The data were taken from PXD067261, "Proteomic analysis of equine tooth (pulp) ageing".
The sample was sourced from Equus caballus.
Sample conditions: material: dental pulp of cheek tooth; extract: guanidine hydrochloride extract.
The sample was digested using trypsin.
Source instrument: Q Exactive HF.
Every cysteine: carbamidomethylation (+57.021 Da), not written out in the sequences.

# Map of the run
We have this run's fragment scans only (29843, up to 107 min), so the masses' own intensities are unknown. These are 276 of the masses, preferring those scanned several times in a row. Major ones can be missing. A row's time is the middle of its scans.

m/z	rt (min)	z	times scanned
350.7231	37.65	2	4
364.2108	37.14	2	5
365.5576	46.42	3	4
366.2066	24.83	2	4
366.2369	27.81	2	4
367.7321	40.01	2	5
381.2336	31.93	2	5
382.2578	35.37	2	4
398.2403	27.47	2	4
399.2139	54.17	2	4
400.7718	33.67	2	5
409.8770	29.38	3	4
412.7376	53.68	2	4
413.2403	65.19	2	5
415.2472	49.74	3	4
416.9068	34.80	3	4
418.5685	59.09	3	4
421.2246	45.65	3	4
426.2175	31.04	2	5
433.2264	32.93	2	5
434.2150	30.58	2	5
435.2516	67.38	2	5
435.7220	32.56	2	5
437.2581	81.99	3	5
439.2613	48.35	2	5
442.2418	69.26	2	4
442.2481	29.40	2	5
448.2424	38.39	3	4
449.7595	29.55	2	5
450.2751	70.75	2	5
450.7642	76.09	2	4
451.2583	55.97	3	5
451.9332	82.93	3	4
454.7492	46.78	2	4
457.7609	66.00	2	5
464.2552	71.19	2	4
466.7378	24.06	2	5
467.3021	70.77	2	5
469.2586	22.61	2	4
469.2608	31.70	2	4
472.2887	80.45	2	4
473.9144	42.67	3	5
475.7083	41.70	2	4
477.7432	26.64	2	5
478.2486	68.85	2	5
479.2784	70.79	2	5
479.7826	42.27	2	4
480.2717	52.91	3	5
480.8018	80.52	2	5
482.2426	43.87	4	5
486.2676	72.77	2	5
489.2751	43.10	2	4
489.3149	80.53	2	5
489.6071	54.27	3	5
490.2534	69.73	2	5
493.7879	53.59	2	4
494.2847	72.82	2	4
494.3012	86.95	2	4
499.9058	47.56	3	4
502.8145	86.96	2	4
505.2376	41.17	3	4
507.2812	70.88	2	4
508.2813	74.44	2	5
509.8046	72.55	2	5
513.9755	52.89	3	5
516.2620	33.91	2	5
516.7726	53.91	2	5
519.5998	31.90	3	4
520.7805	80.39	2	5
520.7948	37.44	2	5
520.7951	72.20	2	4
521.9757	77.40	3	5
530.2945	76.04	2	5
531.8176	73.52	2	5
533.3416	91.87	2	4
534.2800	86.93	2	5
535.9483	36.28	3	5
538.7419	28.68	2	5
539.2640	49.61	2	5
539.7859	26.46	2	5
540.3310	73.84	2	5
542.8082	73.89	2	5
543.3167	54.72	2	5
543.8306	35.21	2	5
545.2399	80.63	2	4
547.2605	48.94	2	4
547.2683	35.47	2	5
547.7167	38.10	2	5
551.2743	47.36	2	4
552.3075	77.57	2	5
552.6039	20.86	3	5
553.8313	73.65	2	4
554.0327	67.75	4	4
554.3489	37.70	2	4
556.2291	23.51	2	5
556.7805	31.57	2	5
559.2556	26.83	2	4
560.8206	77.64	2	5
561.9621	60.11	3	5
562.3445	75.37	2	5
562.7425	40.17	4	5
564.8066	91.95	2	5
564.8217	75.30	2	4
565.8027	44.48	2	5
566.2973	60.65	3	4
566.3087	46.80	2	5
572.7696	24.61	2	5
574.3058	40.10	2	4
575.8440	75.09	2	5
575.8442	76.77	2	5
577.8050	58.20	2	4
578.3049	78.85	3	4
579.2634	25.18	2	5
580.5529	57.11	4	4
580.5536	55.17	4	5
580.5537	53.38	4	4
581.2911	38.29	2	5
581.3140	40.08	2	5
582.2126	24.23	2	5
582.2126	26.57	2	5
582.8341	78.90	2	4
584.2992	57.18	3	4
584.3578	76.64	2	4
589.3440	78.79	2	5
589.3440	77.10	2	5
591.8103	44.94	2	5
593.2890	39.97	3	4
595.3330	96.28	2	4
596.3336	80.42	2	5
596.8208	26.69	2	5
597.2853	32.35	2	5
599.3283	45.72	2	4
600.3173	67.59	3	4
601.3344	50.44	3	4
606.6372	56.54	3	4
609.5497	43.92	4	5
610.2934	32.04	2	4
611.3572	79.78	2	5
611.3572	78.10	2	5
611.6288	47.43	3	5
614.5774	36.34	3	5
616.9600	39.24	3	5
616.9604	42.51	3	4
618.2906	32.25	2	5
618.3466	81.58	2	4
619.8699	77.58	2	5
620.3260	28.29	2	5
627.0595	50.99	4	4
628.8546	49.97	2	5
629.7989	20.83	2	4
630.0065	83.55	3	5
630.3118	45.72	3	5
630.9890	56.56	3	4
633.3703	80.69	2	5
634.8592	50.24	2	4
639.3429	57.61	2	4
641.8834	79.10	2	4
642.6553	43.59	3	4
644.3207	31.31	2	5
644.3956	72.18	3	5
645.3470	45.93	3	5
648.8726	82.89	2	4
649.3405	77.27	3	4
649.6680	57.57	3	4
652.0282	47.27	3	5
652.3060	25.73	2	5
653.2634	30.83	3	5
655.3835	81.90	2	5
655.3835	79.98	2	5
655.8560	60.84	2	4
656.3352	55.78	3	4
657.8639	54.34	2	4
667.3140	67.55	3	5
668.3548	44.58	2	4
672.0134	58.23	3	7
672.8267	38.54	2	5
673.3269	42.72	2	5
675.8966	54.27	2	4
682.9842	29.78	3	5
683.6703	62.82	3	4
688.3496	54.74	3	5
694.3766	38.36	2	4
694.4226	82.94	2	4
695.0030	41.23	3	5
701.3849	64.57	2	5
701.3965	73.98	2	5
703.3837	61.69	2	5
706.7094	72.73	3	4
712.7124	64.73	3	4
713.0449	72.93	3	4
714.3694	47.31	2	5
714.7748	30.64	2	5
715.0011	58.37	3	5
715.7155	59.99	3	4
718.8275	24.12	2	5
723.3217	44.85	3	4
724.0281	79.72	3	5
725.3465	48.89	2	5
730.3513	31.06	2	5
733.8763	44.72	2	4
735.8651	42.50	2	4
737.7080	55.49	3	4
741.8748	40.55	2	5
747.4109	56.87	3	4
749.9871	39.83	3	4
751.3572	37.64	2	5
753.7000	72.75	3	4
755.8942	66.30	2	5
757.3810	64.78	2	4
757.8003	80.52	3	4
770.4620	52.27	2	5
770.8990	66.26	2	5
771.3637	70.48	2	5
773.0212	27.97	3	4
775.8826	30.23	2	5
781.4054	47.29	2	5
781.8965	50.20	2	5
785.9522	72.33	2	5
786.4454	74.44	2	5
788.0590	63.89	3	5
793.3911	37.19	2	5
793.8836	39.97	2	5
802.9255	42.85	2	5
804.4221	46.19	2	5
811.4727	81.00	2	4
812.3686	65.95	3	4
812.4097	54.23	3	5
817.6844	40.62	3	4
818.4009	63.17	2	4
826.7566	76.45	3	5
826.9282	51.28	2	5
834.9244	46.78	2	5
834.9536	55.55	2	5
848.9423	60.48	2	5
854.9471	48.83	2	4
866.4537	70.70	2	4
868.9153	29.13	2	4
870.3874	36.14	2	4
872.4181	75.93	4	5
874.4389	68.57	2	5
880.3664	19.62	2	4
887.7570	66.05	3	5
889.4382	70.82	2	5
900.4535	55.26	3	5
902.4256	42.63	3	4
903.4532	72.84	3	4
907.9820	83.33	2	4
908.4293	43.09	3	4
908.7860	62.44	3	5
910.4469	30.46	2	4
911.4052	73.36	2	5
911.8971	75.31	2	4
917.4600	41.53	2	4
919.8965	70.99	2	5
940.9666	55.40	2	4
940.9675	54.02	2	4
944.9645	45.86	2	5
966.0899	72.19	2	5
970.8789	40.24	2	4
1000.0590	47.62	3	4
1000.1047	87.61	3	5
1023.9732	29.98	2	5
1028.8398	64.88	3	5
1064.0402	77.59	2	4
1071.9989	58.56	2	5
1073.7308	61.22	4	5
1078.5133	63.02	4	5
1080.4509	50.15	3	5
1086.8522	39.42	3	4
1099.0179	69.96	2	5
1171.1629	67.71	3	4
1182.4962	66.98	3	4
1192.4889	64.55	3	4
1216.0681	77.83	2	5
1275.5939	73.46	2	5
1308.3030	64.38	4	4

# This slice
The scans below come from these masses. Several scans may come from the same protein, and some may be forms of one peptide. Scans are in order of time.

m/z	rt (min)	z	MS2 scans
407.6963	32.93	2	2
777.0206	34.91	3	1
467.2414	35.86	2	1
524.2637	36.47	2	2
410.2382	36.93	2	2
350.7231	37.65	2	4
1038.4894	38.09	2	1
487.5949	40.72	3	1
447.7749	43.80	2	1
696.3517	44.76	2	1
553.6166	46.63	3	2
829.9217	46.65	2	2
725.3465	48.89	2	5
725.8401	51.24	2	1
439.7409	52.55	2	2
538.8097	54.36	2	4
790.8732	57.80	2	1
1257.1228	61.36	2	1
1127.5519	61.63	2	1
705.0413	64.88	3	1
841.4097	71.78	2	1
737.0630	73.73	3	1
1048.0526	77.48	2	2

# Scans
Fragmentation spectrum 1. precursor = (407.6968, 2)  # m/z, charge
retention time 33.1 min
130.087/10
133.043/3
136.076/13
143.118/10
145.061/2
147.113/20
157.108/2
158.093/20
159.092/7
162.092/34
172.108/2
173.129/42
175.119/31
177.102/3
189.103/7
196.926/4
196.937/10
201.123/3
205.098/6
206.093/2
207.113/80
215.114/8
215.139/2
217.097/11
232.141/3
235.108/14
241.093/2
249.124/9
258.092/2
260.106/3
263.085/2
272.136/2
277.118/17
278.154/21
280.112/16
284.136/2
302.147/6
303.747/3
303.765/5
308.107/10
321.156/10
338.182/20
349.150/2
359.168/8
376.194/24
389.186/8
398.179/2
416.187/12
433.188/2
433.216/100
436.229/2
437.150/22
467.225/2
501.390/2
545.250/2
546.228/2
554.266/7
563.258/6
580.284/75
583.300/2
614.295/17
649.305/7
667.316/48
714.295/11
Best candidate: FSFGGSGR
Estimated probability: 99%
Source protein: Serum amyloid A protein (SAA1, P19857)
Labelled peaks: 145.06 (int GS) | 157.11 (y_1-H2O) | 158.09 (y_1-NH3) | 175.12 (y_1) | 177.10 (int FG-CO) | 205.10 (int FG) | 207.11 (a_2) | 215.11 (y_2-NH3) | 217.10 (b_2-H2O) | 232.14 (y_2) | 235.11 (b_2) | 302.15 (y_3-NH3) | 349.15 (int SFGG) | 359.17 (y_4-NH3) | 376.19 (y_4) | 416.19 (y_5-NH3) | 433.22 (y_5) | 563.26 (y_6-NH3) | 580.28 (y_6) | 649.31 (y_7-H2O) | 667.32 (y_7)

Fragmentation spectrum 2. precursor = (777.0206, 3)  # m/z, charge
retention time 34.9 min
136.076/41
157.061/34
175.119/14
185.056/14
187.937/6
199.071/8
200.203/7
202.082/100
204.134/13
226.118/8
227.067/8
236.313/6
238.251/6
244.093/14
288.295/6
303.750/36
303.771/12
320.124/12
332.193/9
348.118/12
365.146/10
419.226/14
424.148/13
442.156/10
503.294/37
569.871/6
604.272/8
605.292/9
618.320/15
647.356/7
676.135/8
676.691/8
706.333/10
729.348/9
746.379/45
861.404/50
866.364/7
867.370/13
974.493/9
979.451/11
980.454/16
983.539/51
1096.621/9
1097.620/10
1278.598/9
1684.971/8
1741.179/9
Best candidate: SNYATM(ox)RPDSTDIDQDTINR
Estimated probability: 90%
Source protein: Collagen alpha-2(VI) chain (COL6A2, A0A9L0T114)
Labelled peaks: 136.08 (Imm-Y) | 175.12 (y_1) | 185.06 (b_2-NH3) | 202.08 (b_2) | 244.09 (int DQ) | 348.12 (b_3-NH3) | 365.15 (b_3) | 503.29 (y_4) | 618.32 (y_5) | 729.35 (y_6-NH3) | 746.38 (y_6) | 861.40 (y_7) | 974.49 (y_8)

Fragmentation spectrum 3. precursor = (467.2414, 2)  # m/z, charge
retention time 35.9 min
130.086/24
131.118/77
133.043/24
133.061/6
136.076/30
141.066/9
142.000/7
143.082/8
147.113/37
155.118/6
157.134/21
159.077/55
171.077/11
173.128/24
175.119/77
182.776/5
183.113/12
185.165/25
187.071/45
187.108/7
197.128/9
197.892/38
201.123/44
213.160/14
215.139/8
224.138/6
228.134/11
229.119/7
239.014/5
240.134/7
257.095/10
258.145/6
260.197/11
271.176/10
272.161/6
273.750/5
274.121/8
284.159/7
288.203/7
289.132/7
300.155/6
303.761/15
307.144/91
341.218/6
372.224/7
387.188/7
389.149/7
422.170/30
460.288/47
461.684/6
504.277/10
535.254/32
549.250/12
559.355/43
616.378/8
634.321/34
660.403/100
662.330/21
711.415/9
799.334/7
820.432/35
Best candidate: DAIVLDCK
Estimated probability: 99%
Source protein: Complement component 4 binding protein alpha (C4BPA, A0A3Q2HVB6)
Labelled peaks: 130.09 (y_1-NH3) | 133.04 (Imm-C(cam)) | 147.11 (y_1) | 159.08 (a_2) | 187.07 (b_2) | 272.16 (a_3) | 289.13 (y_2-H2O) | 300.16 (b_3) | 307.14 (y_2) | 389.15 (int LDC) | 422.17 (y_3) | 535.25 (y_4) | 634.32 (y_5)
Likely interfering peptide: LCTVATLR [z=2] - 175.12 (y_1) | 274.12 (b_2) | 288.20 (y_2) | 460.29 (y_4) | 559.36 (y_5) | 660.40 (y_6) | 820.43 (y_7)

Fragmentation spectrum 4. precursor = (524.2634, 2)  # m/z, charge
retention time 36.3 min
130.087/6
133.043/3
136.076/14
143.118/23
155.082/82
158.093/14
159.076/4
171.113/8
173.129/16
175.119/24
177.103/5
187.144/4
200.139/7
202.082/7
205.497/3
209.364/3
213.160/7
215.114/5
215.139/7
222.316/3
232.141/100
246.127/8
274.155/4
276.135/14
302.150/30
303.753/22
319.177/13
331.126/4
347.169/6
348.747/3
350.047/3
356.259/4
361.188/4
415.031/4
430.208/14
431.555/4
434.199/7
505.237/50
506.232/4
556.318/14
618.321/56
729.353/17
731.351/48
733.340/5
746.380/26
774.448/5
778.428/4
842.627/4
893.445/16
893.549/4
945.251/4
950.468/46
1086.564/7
Best candidate: PGFQLASDGR
Estimated probability: 90%
Source protein: Fibrillin-1 (FBN1, F7CKI7)
Labelled peaks: 155.08 (b_2) | 158.09 (y_1-NH3) | 159.08 (int AS) | 175.12 (y_1) | 215.11 (y_2-NH3) | 232.14 (y_2) | 274.16 (a_3) | 276.14 (int FQ) | 302.15 (b_3) | 331.13 (int ASDG) | 347.17 (y_3) | 430.21 (b_4) | 434.20 (y_4) | 505.24 (y_5) | 618.32 (y_6) | 729.35 (y_7-NH3) | 746.38 (y_7) | 893.45 (y_8) | 950.47 (y_9)

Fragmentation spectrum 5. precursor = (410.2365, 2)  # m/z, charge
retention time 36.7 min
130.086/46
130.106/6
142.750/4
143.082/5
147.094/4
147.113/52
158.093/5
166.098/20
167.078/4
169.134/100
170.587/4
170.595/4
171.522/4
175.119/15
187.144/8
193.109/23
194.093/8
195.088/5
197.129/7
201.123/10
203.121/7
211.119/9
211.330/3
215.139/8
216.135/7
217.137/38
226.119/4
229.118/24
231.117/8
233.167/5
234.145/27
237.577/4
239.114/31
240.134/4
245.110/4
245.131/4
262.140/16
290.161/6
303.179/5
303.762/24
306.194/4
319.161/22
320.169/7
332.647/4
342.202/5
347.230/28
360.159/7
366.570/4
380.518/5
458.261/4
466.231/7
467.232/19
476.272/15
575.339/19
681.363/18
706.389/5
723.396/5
Best candidate: LMVELSK
Estimated probability: 85%
Other possibilities: MLVELSK (prob. 10%)
Source protein: T-complex protein 1 subunit epsilon (CCT5, F6UH83)
Labelled peaks under the best match: 130.09 (y_1-NH3) | 147.11 (y_1) | 216.14 (y_2-H2O) | 217.14 (a_2) | 234.15 (y_2) | 245.13 (b_2) | 342.20 (int VEL) | 347.23 (y_3) | 360.16 (int MVE) | 458.26 (y_4-H2O) | 476.27 (y_4) | 575.34 (y_5)

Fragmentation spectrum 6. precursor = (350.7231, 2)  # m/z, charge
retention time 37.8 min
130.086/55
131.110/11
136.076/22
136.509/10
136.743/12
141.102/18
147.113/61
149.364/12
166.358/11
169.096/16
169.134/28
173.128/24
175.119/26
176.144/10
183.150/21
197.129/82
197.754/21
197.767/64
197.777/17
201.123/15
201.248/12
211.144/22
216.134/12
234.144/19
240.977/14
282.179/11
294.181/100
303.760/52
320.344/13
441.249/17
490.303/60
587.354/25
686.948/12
Best candidate: IPAGSKK
Estimated probability: 55%
Other possibilities: another sequence or form (prob. 45%)
Source protein: Dynein light intermediate chain (DYNC1LI1, F7DBE9), if the peptide is right
Labelled peaks: 130.09 (y_1-NH3) | 147.11 (y_1) | 183.15 (a_2) | 211.14 (b_2) | 282.18 (b_3) | 294.18 (y_6++) | 441.25 (int PAGSK) | 490.30 (y_5) | 587.35 (y_6)

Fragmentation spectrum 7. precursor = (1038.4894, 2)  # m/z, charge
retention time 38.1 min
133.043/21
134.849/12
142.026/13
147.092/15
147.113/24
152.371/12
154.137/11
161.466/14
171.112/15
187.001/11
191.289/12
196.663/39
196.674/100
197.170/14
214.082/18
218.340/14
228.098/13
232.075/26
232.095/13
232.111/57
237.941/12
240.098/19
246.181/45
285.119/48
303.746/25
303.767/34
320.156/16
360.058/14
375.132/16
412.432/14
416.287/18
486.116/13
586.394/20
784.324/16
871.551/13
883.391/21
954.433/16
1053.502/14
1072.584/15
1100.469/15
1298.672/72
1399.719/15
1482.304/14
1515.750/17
Best candidate: SGSACVDTPEEGYHAVAVVK
Estimated probability: 90%
Source protein: Serotransferrin (TF, P27425)
Labelled peaks: 133.04 (Imm-C(cam)) | 147.11 (y_1) | 214.08 (b_3-H2O) | 232.10 (b_3) | 246.18 (y_2) | 285.12 (b_4-H2O) | 375.13 (int CVD) | 416.29 (y_4) | 586.39 (y_6) | 1072.58 (y_10) | 1298.67 (y_12) | 1399.72 (y_13)

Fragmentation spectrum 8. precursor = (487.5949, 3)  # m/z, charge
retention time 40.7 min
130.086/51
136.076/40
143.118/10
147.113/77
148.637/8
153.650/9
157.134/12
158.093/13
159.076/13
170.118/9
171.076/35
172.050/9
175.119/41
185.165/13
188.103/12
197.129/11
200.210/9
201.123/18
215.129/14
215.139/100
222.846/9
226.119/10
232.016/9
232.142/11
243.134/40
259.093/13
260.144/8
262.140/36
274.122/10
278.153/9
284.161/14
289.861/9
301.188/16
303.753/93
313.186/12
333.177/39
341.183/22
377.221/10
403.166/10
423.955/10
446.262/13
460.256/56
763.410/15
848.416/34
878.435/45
Best candidate: LEELKECILADK
Estimated probability: 99%
Source protein: 26S proteasome non-ATPase regulatory subunit 10 (PSMD10, F6V2T7)
Labelled peaks: 130.09 (y_1-NH3) | 147.11 (y_1) | 215.14 (a_2) | 243.13 (b_2) | 262.14 (y_2) | 333.18 (y_3) | 403.17 (int ECI) | 446.26 (y_4) | 848.42 (y_7)

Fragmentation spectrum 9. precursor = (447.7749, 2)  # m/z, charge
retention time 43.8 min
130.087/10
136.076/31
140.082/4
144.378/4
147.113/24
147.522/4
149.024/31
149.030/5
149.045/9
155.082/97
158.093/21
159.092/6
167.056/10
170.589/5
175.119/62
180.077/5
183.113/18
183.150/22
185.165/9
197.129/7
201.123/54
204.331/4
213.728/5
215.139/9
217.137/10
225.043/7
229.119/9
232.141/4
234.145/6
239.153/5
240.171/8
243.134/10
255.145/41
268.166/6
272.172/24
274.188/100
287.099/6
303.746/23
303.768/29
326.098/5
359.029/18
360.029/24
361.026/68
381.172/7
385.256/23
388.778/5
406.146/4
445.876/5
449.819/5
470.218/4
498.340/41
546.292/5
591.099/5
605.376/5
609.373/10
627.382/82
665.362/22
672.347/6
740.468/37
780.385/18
Best candidate: GPIEIIPR
Estimated probability: 99%
Source protein: Quinone oxidoreductase (CRYZ, F6WB51)
Labelled peaks: 155.08 (b_2) | 158.09 (y_1-NH3) | 175.12 (y_1) | 215.14 (int IE-CO) | 240.17 (a_3) | 243.13 (int IE) | 255.15 (y_2-NH3) | 268.17 (b_3) | 272.17 (y_2) | 385.26 (y_3) | 498.34 (y_4) | 609.37 (y_5-H2O) | 627.38 (y_5) | 740.47 (y_6)

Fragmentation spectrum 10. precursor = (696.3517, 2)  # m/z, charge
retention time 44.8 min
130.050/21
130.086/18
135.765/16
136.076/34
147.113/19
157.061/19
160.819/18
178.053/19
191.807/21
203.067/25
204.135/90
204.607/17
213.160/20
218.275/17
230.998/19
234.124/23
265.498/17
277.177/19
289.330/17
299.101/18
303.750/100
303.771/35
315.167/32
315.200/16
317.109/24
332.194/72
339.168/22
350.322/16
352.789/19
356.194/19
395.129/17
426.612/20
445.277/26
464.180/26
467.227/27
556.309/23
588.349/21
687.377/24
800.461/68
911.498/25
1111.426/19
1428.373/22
Best candidate: N(deam)SNFQLNQLQGK
Estimated probability: 98%
Source protein: Serotransferrin (TF, P27425)
Labelled peaks: 130.09 (y_1-NH3) | 147.11 (y_1) | 203.07 (b_2) | 204.14 (y_2) | 299.10 (b_3-H2O) | 315.17 (y_3-NH3) | 317.11 (b_3) | 332.19 (y_3) | 356.19 (int QLN) | 445.28 (y_4) | 464.18 (b_4) | 556.31 (y_5-NH3) | 687.38 (y_6) | 800.46 (y_7) | 911.50 (y_8-NH3)

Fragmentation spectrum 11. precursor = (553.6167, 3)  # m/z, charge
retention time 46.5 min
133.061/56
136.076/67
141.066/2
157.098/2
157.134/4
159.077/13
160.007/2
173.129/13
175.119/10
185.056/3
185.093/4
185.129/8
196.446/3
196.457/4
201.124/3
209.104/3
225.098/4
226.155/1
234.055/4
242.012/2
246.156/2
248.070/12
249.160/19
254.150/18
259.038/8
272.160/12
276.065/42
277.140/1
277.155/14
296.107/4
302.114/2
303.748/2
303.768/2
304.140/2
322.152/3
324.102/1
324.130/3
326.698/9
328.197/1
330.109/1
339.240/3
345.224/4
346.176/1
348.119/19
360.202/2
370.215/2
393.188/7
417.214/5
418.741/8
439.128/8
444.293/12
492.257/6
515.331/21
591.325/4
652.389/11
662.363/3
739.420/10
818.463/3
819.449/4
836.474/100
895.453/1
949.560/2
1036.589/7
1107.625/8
Best candidate: DCYLASIPSHAVVAR
Estimated probability: 99%
Source protein: Serotransferrin (TF, P27425)
Labelled peaks: 136.08 (Imm-Y) | 141.07 (int AS-H2O) | 157.10 (int PS-CO) | 157.13 (int LA-CO) | 159.08 (int AS) | 173.13 (int SI-CO) | 175.12 (y_1) | 185.09 (int PS) | 185.13 (int LA) | 201.12 (int SI) | 209.10 (int HA) | 225.10 (int SH) | 246.16 (y_2) | 248.07 (a_2) | 249.16 (int YL-CO) | 254.15 (int LAS-H2O) | 272.16 (int LAS) | 276.07 (b_2) | 277.16 (int YL) | 296.11 (int CY-CO) | 304.14 (int PSH-H2O) | 322.15 (int PSH) | 324.10 (int CY) | 326.70 (y_6++) | 328.20 (y_3-NH3) | 345.22 (y_3) | 370.22 (y_7++) | 393.19 (int PSHA) | 418.74 (y_8++) | 439.13 (b_3) | 444.29 (y_4) | 492.26 (int PSHAV) | 515.33 (y_5) | 591.33 (int PSHAVV) | 652.39 (y_6) | 739.42 (y_7) | 818.46 (y_8-H2O) | 819.45 (y_8-NH3) | 836.47 (y_8) | 949.56 (y_9) | 1036.59 (y_10) | 1107.63 (y_11)

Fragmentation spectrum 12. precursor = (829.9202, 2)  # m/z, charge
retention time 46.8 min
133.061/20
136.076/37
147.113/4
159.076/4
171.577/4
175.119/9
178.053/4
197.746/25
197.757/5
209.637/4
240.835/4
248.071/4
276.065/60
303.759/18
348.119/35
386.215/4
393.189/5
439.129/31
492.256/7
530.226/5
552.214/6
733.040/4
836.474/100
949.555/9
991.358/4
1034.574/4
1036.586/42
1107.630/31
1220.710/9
Same neutral mass as scan 11, at another charge and at about the same time. The peaks in common include that scan's b_2, b_3, y_1, y_8, y_9, y_10 and y_11.
Best candidate: DCYLASIPSHAVVAR
Estimated probability: 99%
Source protein: Serotransferrin (TF, P27425)
Labelled peaks: 136.08 (Imm-Y) | 159.08 (int AS) | 175.12 (y_1) | 248.07 (a_2) | 276.07 (b_2) | 393.19 (int PSHA) | 439.13 (b_3) | 492.26 (int PSHAV) | 552.21 (b_4) | 836.47 (y_8) | 949.56 (y_9) | 1036.59 (y_10) | 1107.63 (y_11) | 1220.71 (y_12)

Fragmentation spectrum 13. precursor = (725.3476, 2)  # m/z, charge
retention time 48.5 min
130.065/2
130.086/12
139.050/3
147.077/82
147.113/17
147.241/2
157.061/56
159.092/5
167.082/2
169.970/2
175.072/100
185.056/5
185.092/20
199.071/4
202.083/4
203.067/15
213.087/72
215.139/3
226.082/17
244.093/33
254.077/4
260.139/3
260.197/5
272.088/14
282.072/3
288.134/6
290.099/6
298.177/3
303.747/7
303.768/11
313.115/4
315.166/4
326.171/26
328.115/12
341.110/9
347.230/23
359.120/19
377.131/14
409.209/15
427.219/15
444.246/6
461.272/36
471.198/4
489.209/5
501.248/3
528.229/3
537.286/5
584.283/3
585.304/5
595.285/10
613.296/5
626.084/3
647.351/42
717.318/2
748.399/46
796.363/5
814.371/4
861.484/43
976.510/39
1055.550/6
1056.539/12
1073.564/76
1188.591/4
Best candidate: SSSDPDLTWNSLK
Estimated probability: 99%
Source protein: Serotransferrin (TF, P27425)
Labelled peaks: 130.09 (y_1-NH3) | 147.08 (a_2) | 147.11 (y_1) | 157.06 (b_2-H2O) | 159.09 (Imm-W) | 175.07 (b_2) | 185.06 (int SD-H2O) | 185.09 (int DP-CO) | 202.08 (int NS) | 203.07 (int SD) | 213.09 (int DP) | 215.14 (int LT) | 244.09 (b_3-H2O) | 260.14 (int TW-CO) | 260.20 (y_2) | 272.09 (int SSD-H2O) | 288.13 (int TW) | 290.10 (int SSD) | 315.17 (int NSL) | 326.17 (int PDL) | 328.12 (int DPD) | 347.23 (y_3) | 359.12 (b_4-H2O) | 377.13 (b_4) | 427.22 (int PDLT) | 444.25 (y_4-NH3) | 461.27 (y_4) | 489.21 (int TWNS) | 501.25 (int WNSL) | 537.29 (y_9++) | 613.30 (int PDLTW) | 647.35 (y_5) | 748.40 (y_6) | 861.48 (y_7) | 976.51 (y_8) | 1055.55 (y_9-H2O) | 1056.54 (y_9-NH3) | 1073.56 (y_9) | 1188.59 (y_10)

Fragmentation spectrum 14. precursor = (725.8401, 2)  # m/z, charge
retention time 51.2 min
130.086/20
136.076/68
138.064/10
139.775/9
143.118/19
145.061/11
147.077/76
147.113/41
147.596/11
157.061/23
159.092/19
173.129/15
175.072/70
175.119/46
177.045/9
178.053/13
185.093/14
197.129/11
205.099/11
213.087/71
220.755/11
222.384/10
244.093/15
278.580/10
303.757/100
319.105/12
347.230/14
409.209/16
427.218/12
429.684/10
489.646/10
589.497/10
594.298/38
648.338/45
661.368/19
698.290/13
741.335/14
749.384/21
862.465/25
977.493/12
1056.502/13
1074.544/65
Against scan 13, the neutral mass is about 0.98 Da heavier. Shared peaks include scan 13's b_2, y_1 and y_3. Moved by the same mass: scan 13's y_5 to 648.34, y_6 to 749.38, y_7 to 862.47, y_8 to 977.49, y_9 to 1074.54.
Best candidate: SSSDPDLTWN(deam)SLK
Estimated probability: 98%
Source protein: Serotransferrin (TF, P27425)
Labelled peaks: 130.09 (y_1-NH3) | 147.08 (a_2) | 147.11 (y_1) | 157.06 (b_2-H2O) | 159.09 (Imm-W) | 175.07 (b_2) | 185.09 (int DP-CO) | 213.09 (int DP) | 244.09 (b_3-H2O) | 347.23 (y_3) | 427.22 (int PDLT) | 648.34 (y_5) | 749.38 (y_6) | 862.47 (y_7) | 977.49 (y_8) | 1074.54 (y_9)

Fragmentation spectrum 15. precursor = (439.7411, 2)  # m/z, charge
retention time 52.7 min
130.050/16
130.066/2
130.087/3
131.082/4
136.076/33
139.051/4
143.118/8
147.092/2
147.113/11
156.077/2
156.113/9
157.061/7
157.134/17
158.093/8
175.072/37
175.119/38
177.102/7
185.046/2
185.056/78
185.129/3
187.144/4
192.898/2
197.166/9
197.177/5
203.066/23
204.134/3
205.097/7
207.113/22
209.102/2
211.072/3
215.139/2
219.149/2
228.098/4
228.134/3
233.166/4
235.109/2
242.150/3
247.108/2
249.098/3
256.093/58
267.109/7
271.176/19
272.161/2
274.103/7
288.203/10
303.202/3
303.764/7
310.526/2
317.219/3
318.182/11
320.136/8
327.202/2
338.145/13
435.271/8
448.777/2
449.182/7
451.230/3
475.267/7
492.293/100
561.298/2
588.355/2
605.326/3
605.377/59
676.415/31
Best candidate: DSALGFLR
Estimated probability: 99%
Source protein: Serotransferrin (TF, P27425)
Labelled peaks: 157.13 (int AL-CO) | 158.09 (y_1-NH3) | 175.07 (a_2) | 175.12 (y_1) | 177.10 (int GF-CO) | 185.06 (b_2-H2O) | 185.13 (int AL) | 203.07 (b_2) | 205.10 (int GF) | 242.15 (int ALG) | 256.09 (b_3-H2O) | 271.18 (y_2-NH3) | 272.16 (int SAL) | 274.10 (b_3) | 288.20 (y_2) | 318.18 (int LGF) | 435.27 (y_3) | 475.27 (y_4-NH3) | 492.29 (y_4) | 588.36 (y_5-NH3) | 605.38 (y_5) | 676.42 (y_6)

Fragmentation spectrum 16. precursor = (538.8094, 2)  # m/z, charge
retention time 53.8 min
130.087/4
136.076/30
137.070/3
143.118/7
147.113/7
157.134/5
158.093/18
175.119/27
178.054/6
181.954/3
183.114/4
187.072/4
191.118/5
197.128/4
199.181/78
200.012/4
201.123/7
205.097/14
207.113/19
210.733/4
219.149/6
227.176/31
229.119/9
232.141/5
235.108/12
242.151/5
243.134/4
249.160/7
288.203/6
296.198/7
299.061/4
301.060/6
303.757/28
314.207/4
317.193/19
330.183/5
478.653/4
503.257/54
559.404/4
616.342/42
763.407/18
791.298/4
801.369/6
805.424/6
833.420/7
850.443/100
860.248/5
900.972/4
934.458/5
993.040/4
Best candidate: LLSFLGEAAR
Estimated probability: 99%
Source protein: Serum amyloid A protein (SAA1, P19857)
Labelled peaks: 158.09 (y_1-NH3) | 175.12 (y_1) | 183.11 (int LS-H2O) | 187.07 (int GE) | 199.18 (a_2) | 201.12 (int LS) | 207.11 (int SF-CO) | 227.18 (b_2) | 235.11 (int SF) | 296.20 (b_3-H2O) | 314.21 (b_3) | 317.19 (y_3) | 503.26 (y_5) | 616.34 (y_6) | 763.41 (y_7) | 833.42 (y_8-NH3) | 850.44 (y_8)

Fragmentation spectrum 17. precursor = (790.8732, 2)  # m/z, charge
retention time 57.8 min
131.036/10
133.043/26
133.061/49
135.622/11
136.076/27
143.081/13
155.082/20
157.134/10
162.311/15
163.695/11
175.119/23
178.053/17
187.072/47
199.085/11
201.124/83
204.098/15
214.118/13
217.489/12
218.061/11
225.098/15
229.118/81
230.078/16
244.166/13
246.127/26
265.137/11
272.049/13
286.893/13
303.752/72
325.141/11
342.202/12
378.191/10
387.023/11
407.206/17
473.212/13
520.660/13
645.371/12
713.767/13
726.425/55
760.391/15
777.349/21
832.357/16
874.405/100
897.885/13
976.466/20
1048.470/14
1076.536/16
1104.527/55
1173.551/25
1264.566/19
Best candidate: DLLFRDDTQCLAN
Estimated probability: 99%
Source protein: Serotransferrin (TF, P27425)
Labelled peaks: 133.04 (Imm-C(cam)) | 133.06 (y_1) | 187.07 (y_2-NH3) | 201.12 (a_2) | 204.10 (y_2) | 229.12 (b_2) | 342.20 (b_3) | 645.37 (b_5) | 760.39 (b_6) | 976.47 (b_8) | 1076.54 (a_9) | 1104.53 (b_9) | 1264.57 (b_10)

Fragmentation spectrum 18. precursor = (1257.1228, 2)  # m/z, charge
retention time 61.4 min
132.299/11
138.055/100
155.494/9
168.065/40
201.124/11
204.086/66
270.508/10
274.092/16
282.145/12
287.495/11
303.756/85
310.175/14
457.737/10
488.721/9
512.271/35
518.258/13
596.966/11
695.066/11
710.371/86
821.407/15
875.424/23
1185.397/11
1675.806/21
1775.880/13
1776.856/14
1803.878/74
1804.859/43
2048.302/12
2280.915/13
Best candidate: DLLFRDDTQCLANLQPTTTYK
Estimated probability: 90%
Source protein: Serotransferrin (TF, P27425)
Labelled peaks: 201.12 (a_2) | 310.18 (y_2) | 512.27 (y_4) | 710.37 (y_6) | 821.41 (y_7-NH3) | 875.42 (b_7) | 1675.81 (b_14) | 1775.88 (a_15) | 1803.88 (b_15)

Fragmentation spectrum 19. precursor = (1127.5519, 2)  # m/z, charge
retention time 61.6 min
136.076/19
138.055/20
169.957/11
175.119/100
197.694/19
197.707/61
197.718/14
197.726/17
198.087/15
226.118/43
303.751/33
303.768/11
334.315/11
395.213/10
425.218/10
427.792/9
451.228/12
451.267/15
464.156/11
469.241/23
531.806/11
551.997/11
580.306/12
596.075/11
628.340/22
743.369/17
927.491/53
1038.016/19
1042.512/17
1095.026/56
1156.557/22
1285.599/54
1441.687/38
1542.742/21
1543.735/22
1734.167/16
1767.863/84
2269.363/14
Best candidate: GGTLGTPQTGVENDALYEYLR
Estimated probability: 99%
Source protein: C-type lectin domain family 3 member B (CLEC3B, A0A3Q2GT53)
Labelled peaks: 136.08 (Imm-Y) | 175.12 (y_1) | 198.09 (b_3-H2O) | 226.12 (int PQ) | 451.27 (y_3) | 469.24 (b_6-H2O) | 580.31 (y_4) | 743.37 (y_5) | 927.49 (y_7) | 1042.51 (y_8) | 1156.56 (y_9) | 1285.60 (y_10) | 1441.69 (y_12) | 1542.74 (y_13) | 1543.74 (y_13 isotope) | 1767.86 (y_15)

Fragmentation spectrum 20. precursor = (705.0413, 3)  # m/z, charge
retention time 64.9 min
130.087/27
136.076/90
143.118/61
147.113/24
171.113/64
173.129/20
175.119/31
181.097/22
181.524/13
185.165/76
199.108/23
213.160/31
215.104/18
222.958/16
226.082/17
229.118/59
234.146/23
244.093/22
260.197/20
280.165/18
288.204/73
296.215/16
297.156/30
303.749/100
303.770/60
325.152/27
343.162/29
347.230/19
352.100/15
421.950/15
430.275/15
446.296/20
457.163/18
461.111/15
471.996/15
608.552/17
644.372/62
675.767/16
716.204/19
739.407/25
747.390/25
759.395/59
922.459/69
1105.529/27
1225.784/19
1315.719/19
Best candidate: Q(deam)NVVPTVVAVGSDVDADVLSK
Estimated probability: 45%
Other possibilities: QN(deam)VVPTVVAVGSDVDADVLSK (prob. 45%)
Source protein: Collagen alpha-2(VI) chain (COL6A2, A0A9L0T114)
Labelled peaks under the best match: 130.09 (y_1-NH3) | 147.11 (y_1) | 226.08 (b_2-H2O) | 234.15 (y_2) | 244.09 (b_2) | 325.15 (b_3-H2O) | 343.16 (b_3) | 347.23 (y_3) | 446.30 (y_4) | 739.41 (b_7) | 747.39 (y_7) | 1105.53 (y_11)

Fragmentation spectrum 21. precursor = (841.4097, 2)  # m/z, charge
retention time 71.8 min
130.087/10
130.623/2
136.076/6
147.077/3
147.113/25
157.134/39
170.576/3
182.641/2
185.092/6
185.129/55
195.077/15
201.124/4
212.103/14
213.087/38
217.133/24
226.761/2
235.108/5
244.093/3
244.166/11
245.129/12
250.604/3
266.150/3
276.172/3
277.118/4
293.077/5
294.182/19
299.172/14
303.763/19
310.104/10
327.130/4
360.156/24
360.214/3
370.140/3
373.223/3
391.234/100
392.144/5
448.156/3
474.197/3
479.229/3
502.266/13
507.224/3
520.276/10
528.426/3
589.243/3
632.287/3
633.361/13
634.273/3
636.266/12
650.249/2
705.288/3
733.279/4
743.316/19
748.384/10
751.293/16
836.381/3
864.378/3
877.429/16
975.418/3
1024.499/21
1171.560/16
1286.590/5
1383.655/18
Best candidate: IANPDFFEDLEPFK
Estimated probability: 99%
Source protein: Calnexin (CANX, F6SPH9)
Labelled peaks: 130.09 (y_1-NH3) | 147.11 (y_1) | 157.13 (a_2) | 185.09 (int PD-CO) | 185.13 (b_2) | 212.10 (int NP) | 213.09 (int PD) | 217.13 (int PF-CO) | 245.13 (int PF) | 276.17 (y_2-H2O) | 277.12 (int FE) | 294.18 (y_2) | 299.17 (b_3) | 327.13 (int NPD) | 360.16 (int PDF) | 373.22 (y_3-H2O) | 391.23 (y_3) | 392.14 (int FED) | 474.20 (int NPDF) | 502.27 (y_4-H2O) | 507.22 (int PDFF) | 520.28 (y_4) | 633.36 (y_5) | 636.27 (int PDFFE) | 748.38 (y_6) | 751.29 (int PDFFED) | 877.43 (y_7) | 1024.50 (y_8) | 1171.56 (y_9) | 1286.59 (y_10) | 1383.66 (y_11)

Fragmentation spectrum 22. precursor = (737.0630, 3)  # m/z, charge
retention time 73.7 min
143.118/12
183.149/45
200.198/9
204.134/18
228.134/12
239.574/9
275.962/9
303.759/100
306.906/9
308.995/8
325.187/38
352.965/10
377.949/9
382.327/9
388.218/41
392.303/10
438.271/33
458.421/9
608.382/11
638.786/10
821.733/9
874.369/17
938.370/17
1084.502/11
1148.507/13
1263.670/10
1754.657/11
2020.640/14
Best candidate: LGLPINIVGLAPLCENM(ox)PSGK
Estimated probability: 90%
Source protein: Cytosol aminopeptidase (LAP3, A0A3Q2HRL1)
Labelled peaks: 143.12 (a_2) | 204.13 (y_2) | 325.19 (int PIN) | 388.22 (y_4) | 438.27 (int LPIN) | 608.38 (b_6) | 874.37 (y_8-CH4SO) | 938.37 (y_8) | 1084.50 (y_10-CH4SO) | 1148.51 (y_10)

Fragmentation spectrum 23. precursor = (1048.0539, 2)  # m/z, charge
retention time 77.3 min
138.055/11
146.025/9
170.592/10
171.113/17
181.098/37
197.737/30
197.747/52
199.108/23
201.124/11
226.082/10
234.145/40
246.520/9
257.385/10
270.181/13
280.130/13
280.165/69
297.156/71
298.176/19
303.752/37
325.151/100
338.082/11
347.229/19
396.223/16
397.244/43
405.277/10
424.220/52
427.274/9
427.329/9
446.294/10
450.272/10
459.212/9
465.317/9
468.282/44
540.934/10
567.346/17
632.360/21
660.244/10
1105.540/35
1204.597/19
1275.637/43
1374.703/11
Best candidate: (pyro)-QNVVPTVVAVGSDVDADVLSK
Estimated probability: 99%
Source protein: Collagen alpha-2(VI) chain (COL6A2, A0A9L0T114)
Labelled peaks: 171.11 (int VA) | 181.10 (int PT-H2O) | 199.11 (int PT) | 201.12 (int TV) | 226.08 (b_2) | 234.15 (y_2) | 270.18 (int VVA) | 280.17 (int VPT-H2O) | 297.16 (a_3) | 298.18 (int VPT) | 325.15 (b_3) | 347.23 (y_3) | 396.22 (a_4) | 397.24 (int VVPT) | 424.22 (b_4) | 446.29 (y_4) | 468.28 (int PTVVA) | 567.35 (int PTVVAV) | 632.36 (y_6) | 1105.54 (y_11) | 1204.60 (y_12) | 1275.64 (y_13) | 1374.70 (y_14)

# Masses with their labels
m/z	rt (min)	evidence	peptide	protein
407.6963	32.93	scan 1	FSFGGSGR	SAA1
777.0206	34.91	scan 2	SNYATM(ox)RPDSTDIDQDTINR	COL6A2
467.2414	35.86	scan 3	DAIVLDCK	C4BPA
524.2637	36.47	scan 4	PGFQLASDGR	FBN1
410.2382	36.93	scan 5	LMVELSK	CCT5
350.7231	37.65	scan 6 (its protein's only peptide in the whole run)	IPAGSKK (uncertain)	DYNC1LI1, if the peptide is right (rests on one peptide)
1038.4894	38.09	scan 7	SGSACVDTPEEGYHAVAVVK	TF
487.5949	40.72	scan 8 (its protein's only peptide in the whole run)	LEELKECILADK	PSMD10 (rests on one peptide)
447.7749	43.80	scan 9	GPIEIIPR	CRYZ
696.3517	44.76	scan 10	N(deam)SNFQLNQLQGK	TF
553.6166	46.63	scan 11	DCYLASIPSHAVVAR	TF
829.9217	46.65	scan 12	DCYLASIPSHAVVAR	TF
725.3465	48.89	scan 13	SSSDPDLTWNSLK	TF
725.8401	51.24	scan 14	SSSDPDLTWN(deam)SLK	TF
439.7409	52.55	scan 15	DSALGFLR	TF
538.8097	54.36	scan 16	LLSFLGEAAR	SAA1
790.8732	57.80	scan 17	DLLFRDDTQCLAN	TF
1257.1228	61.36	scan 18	DLLFRDDTQCLANLQPTTTYK	TF
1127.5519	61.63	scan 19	GGTLGTPQTGVENDALYEYLR	CLEC3B
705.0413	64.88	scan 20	Q(deam)NVVPTVVAVGSDVDADVLSK (site uncertain)	COL6A2
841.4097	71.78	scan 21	IANPDFFEDLEPFK	CANX
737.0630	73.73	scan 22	LGLPINIVGLAPLCENM(ox)PSGK	LAP3
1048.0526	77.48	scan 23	(pyro)-QNVVPTVVAVGSDVDADVLSK	COL6A2

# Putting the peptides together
- Scans 1 and 16: 2 peptides of Serum amyloid A protein (SAA1, P19857). These scans cover residues 1-10 and 70-77 of its 110 residues.
- Scans 2, 20 and 23: 2 peptides of Collagen alpha-2(VI) chain (COL6A2, A0A9L0T114). These scans cover residues 209-228 and 962-982 of its 1014 residues.
- Scans 7, 10, 11, 12, 13, 14, 15, 17 and 18: 7 peptides of Serotransferrin (TF, P27425). These scans cover residues 120-131, 261-275, 318-325, 437-469 and 655-675 of its 706 residues.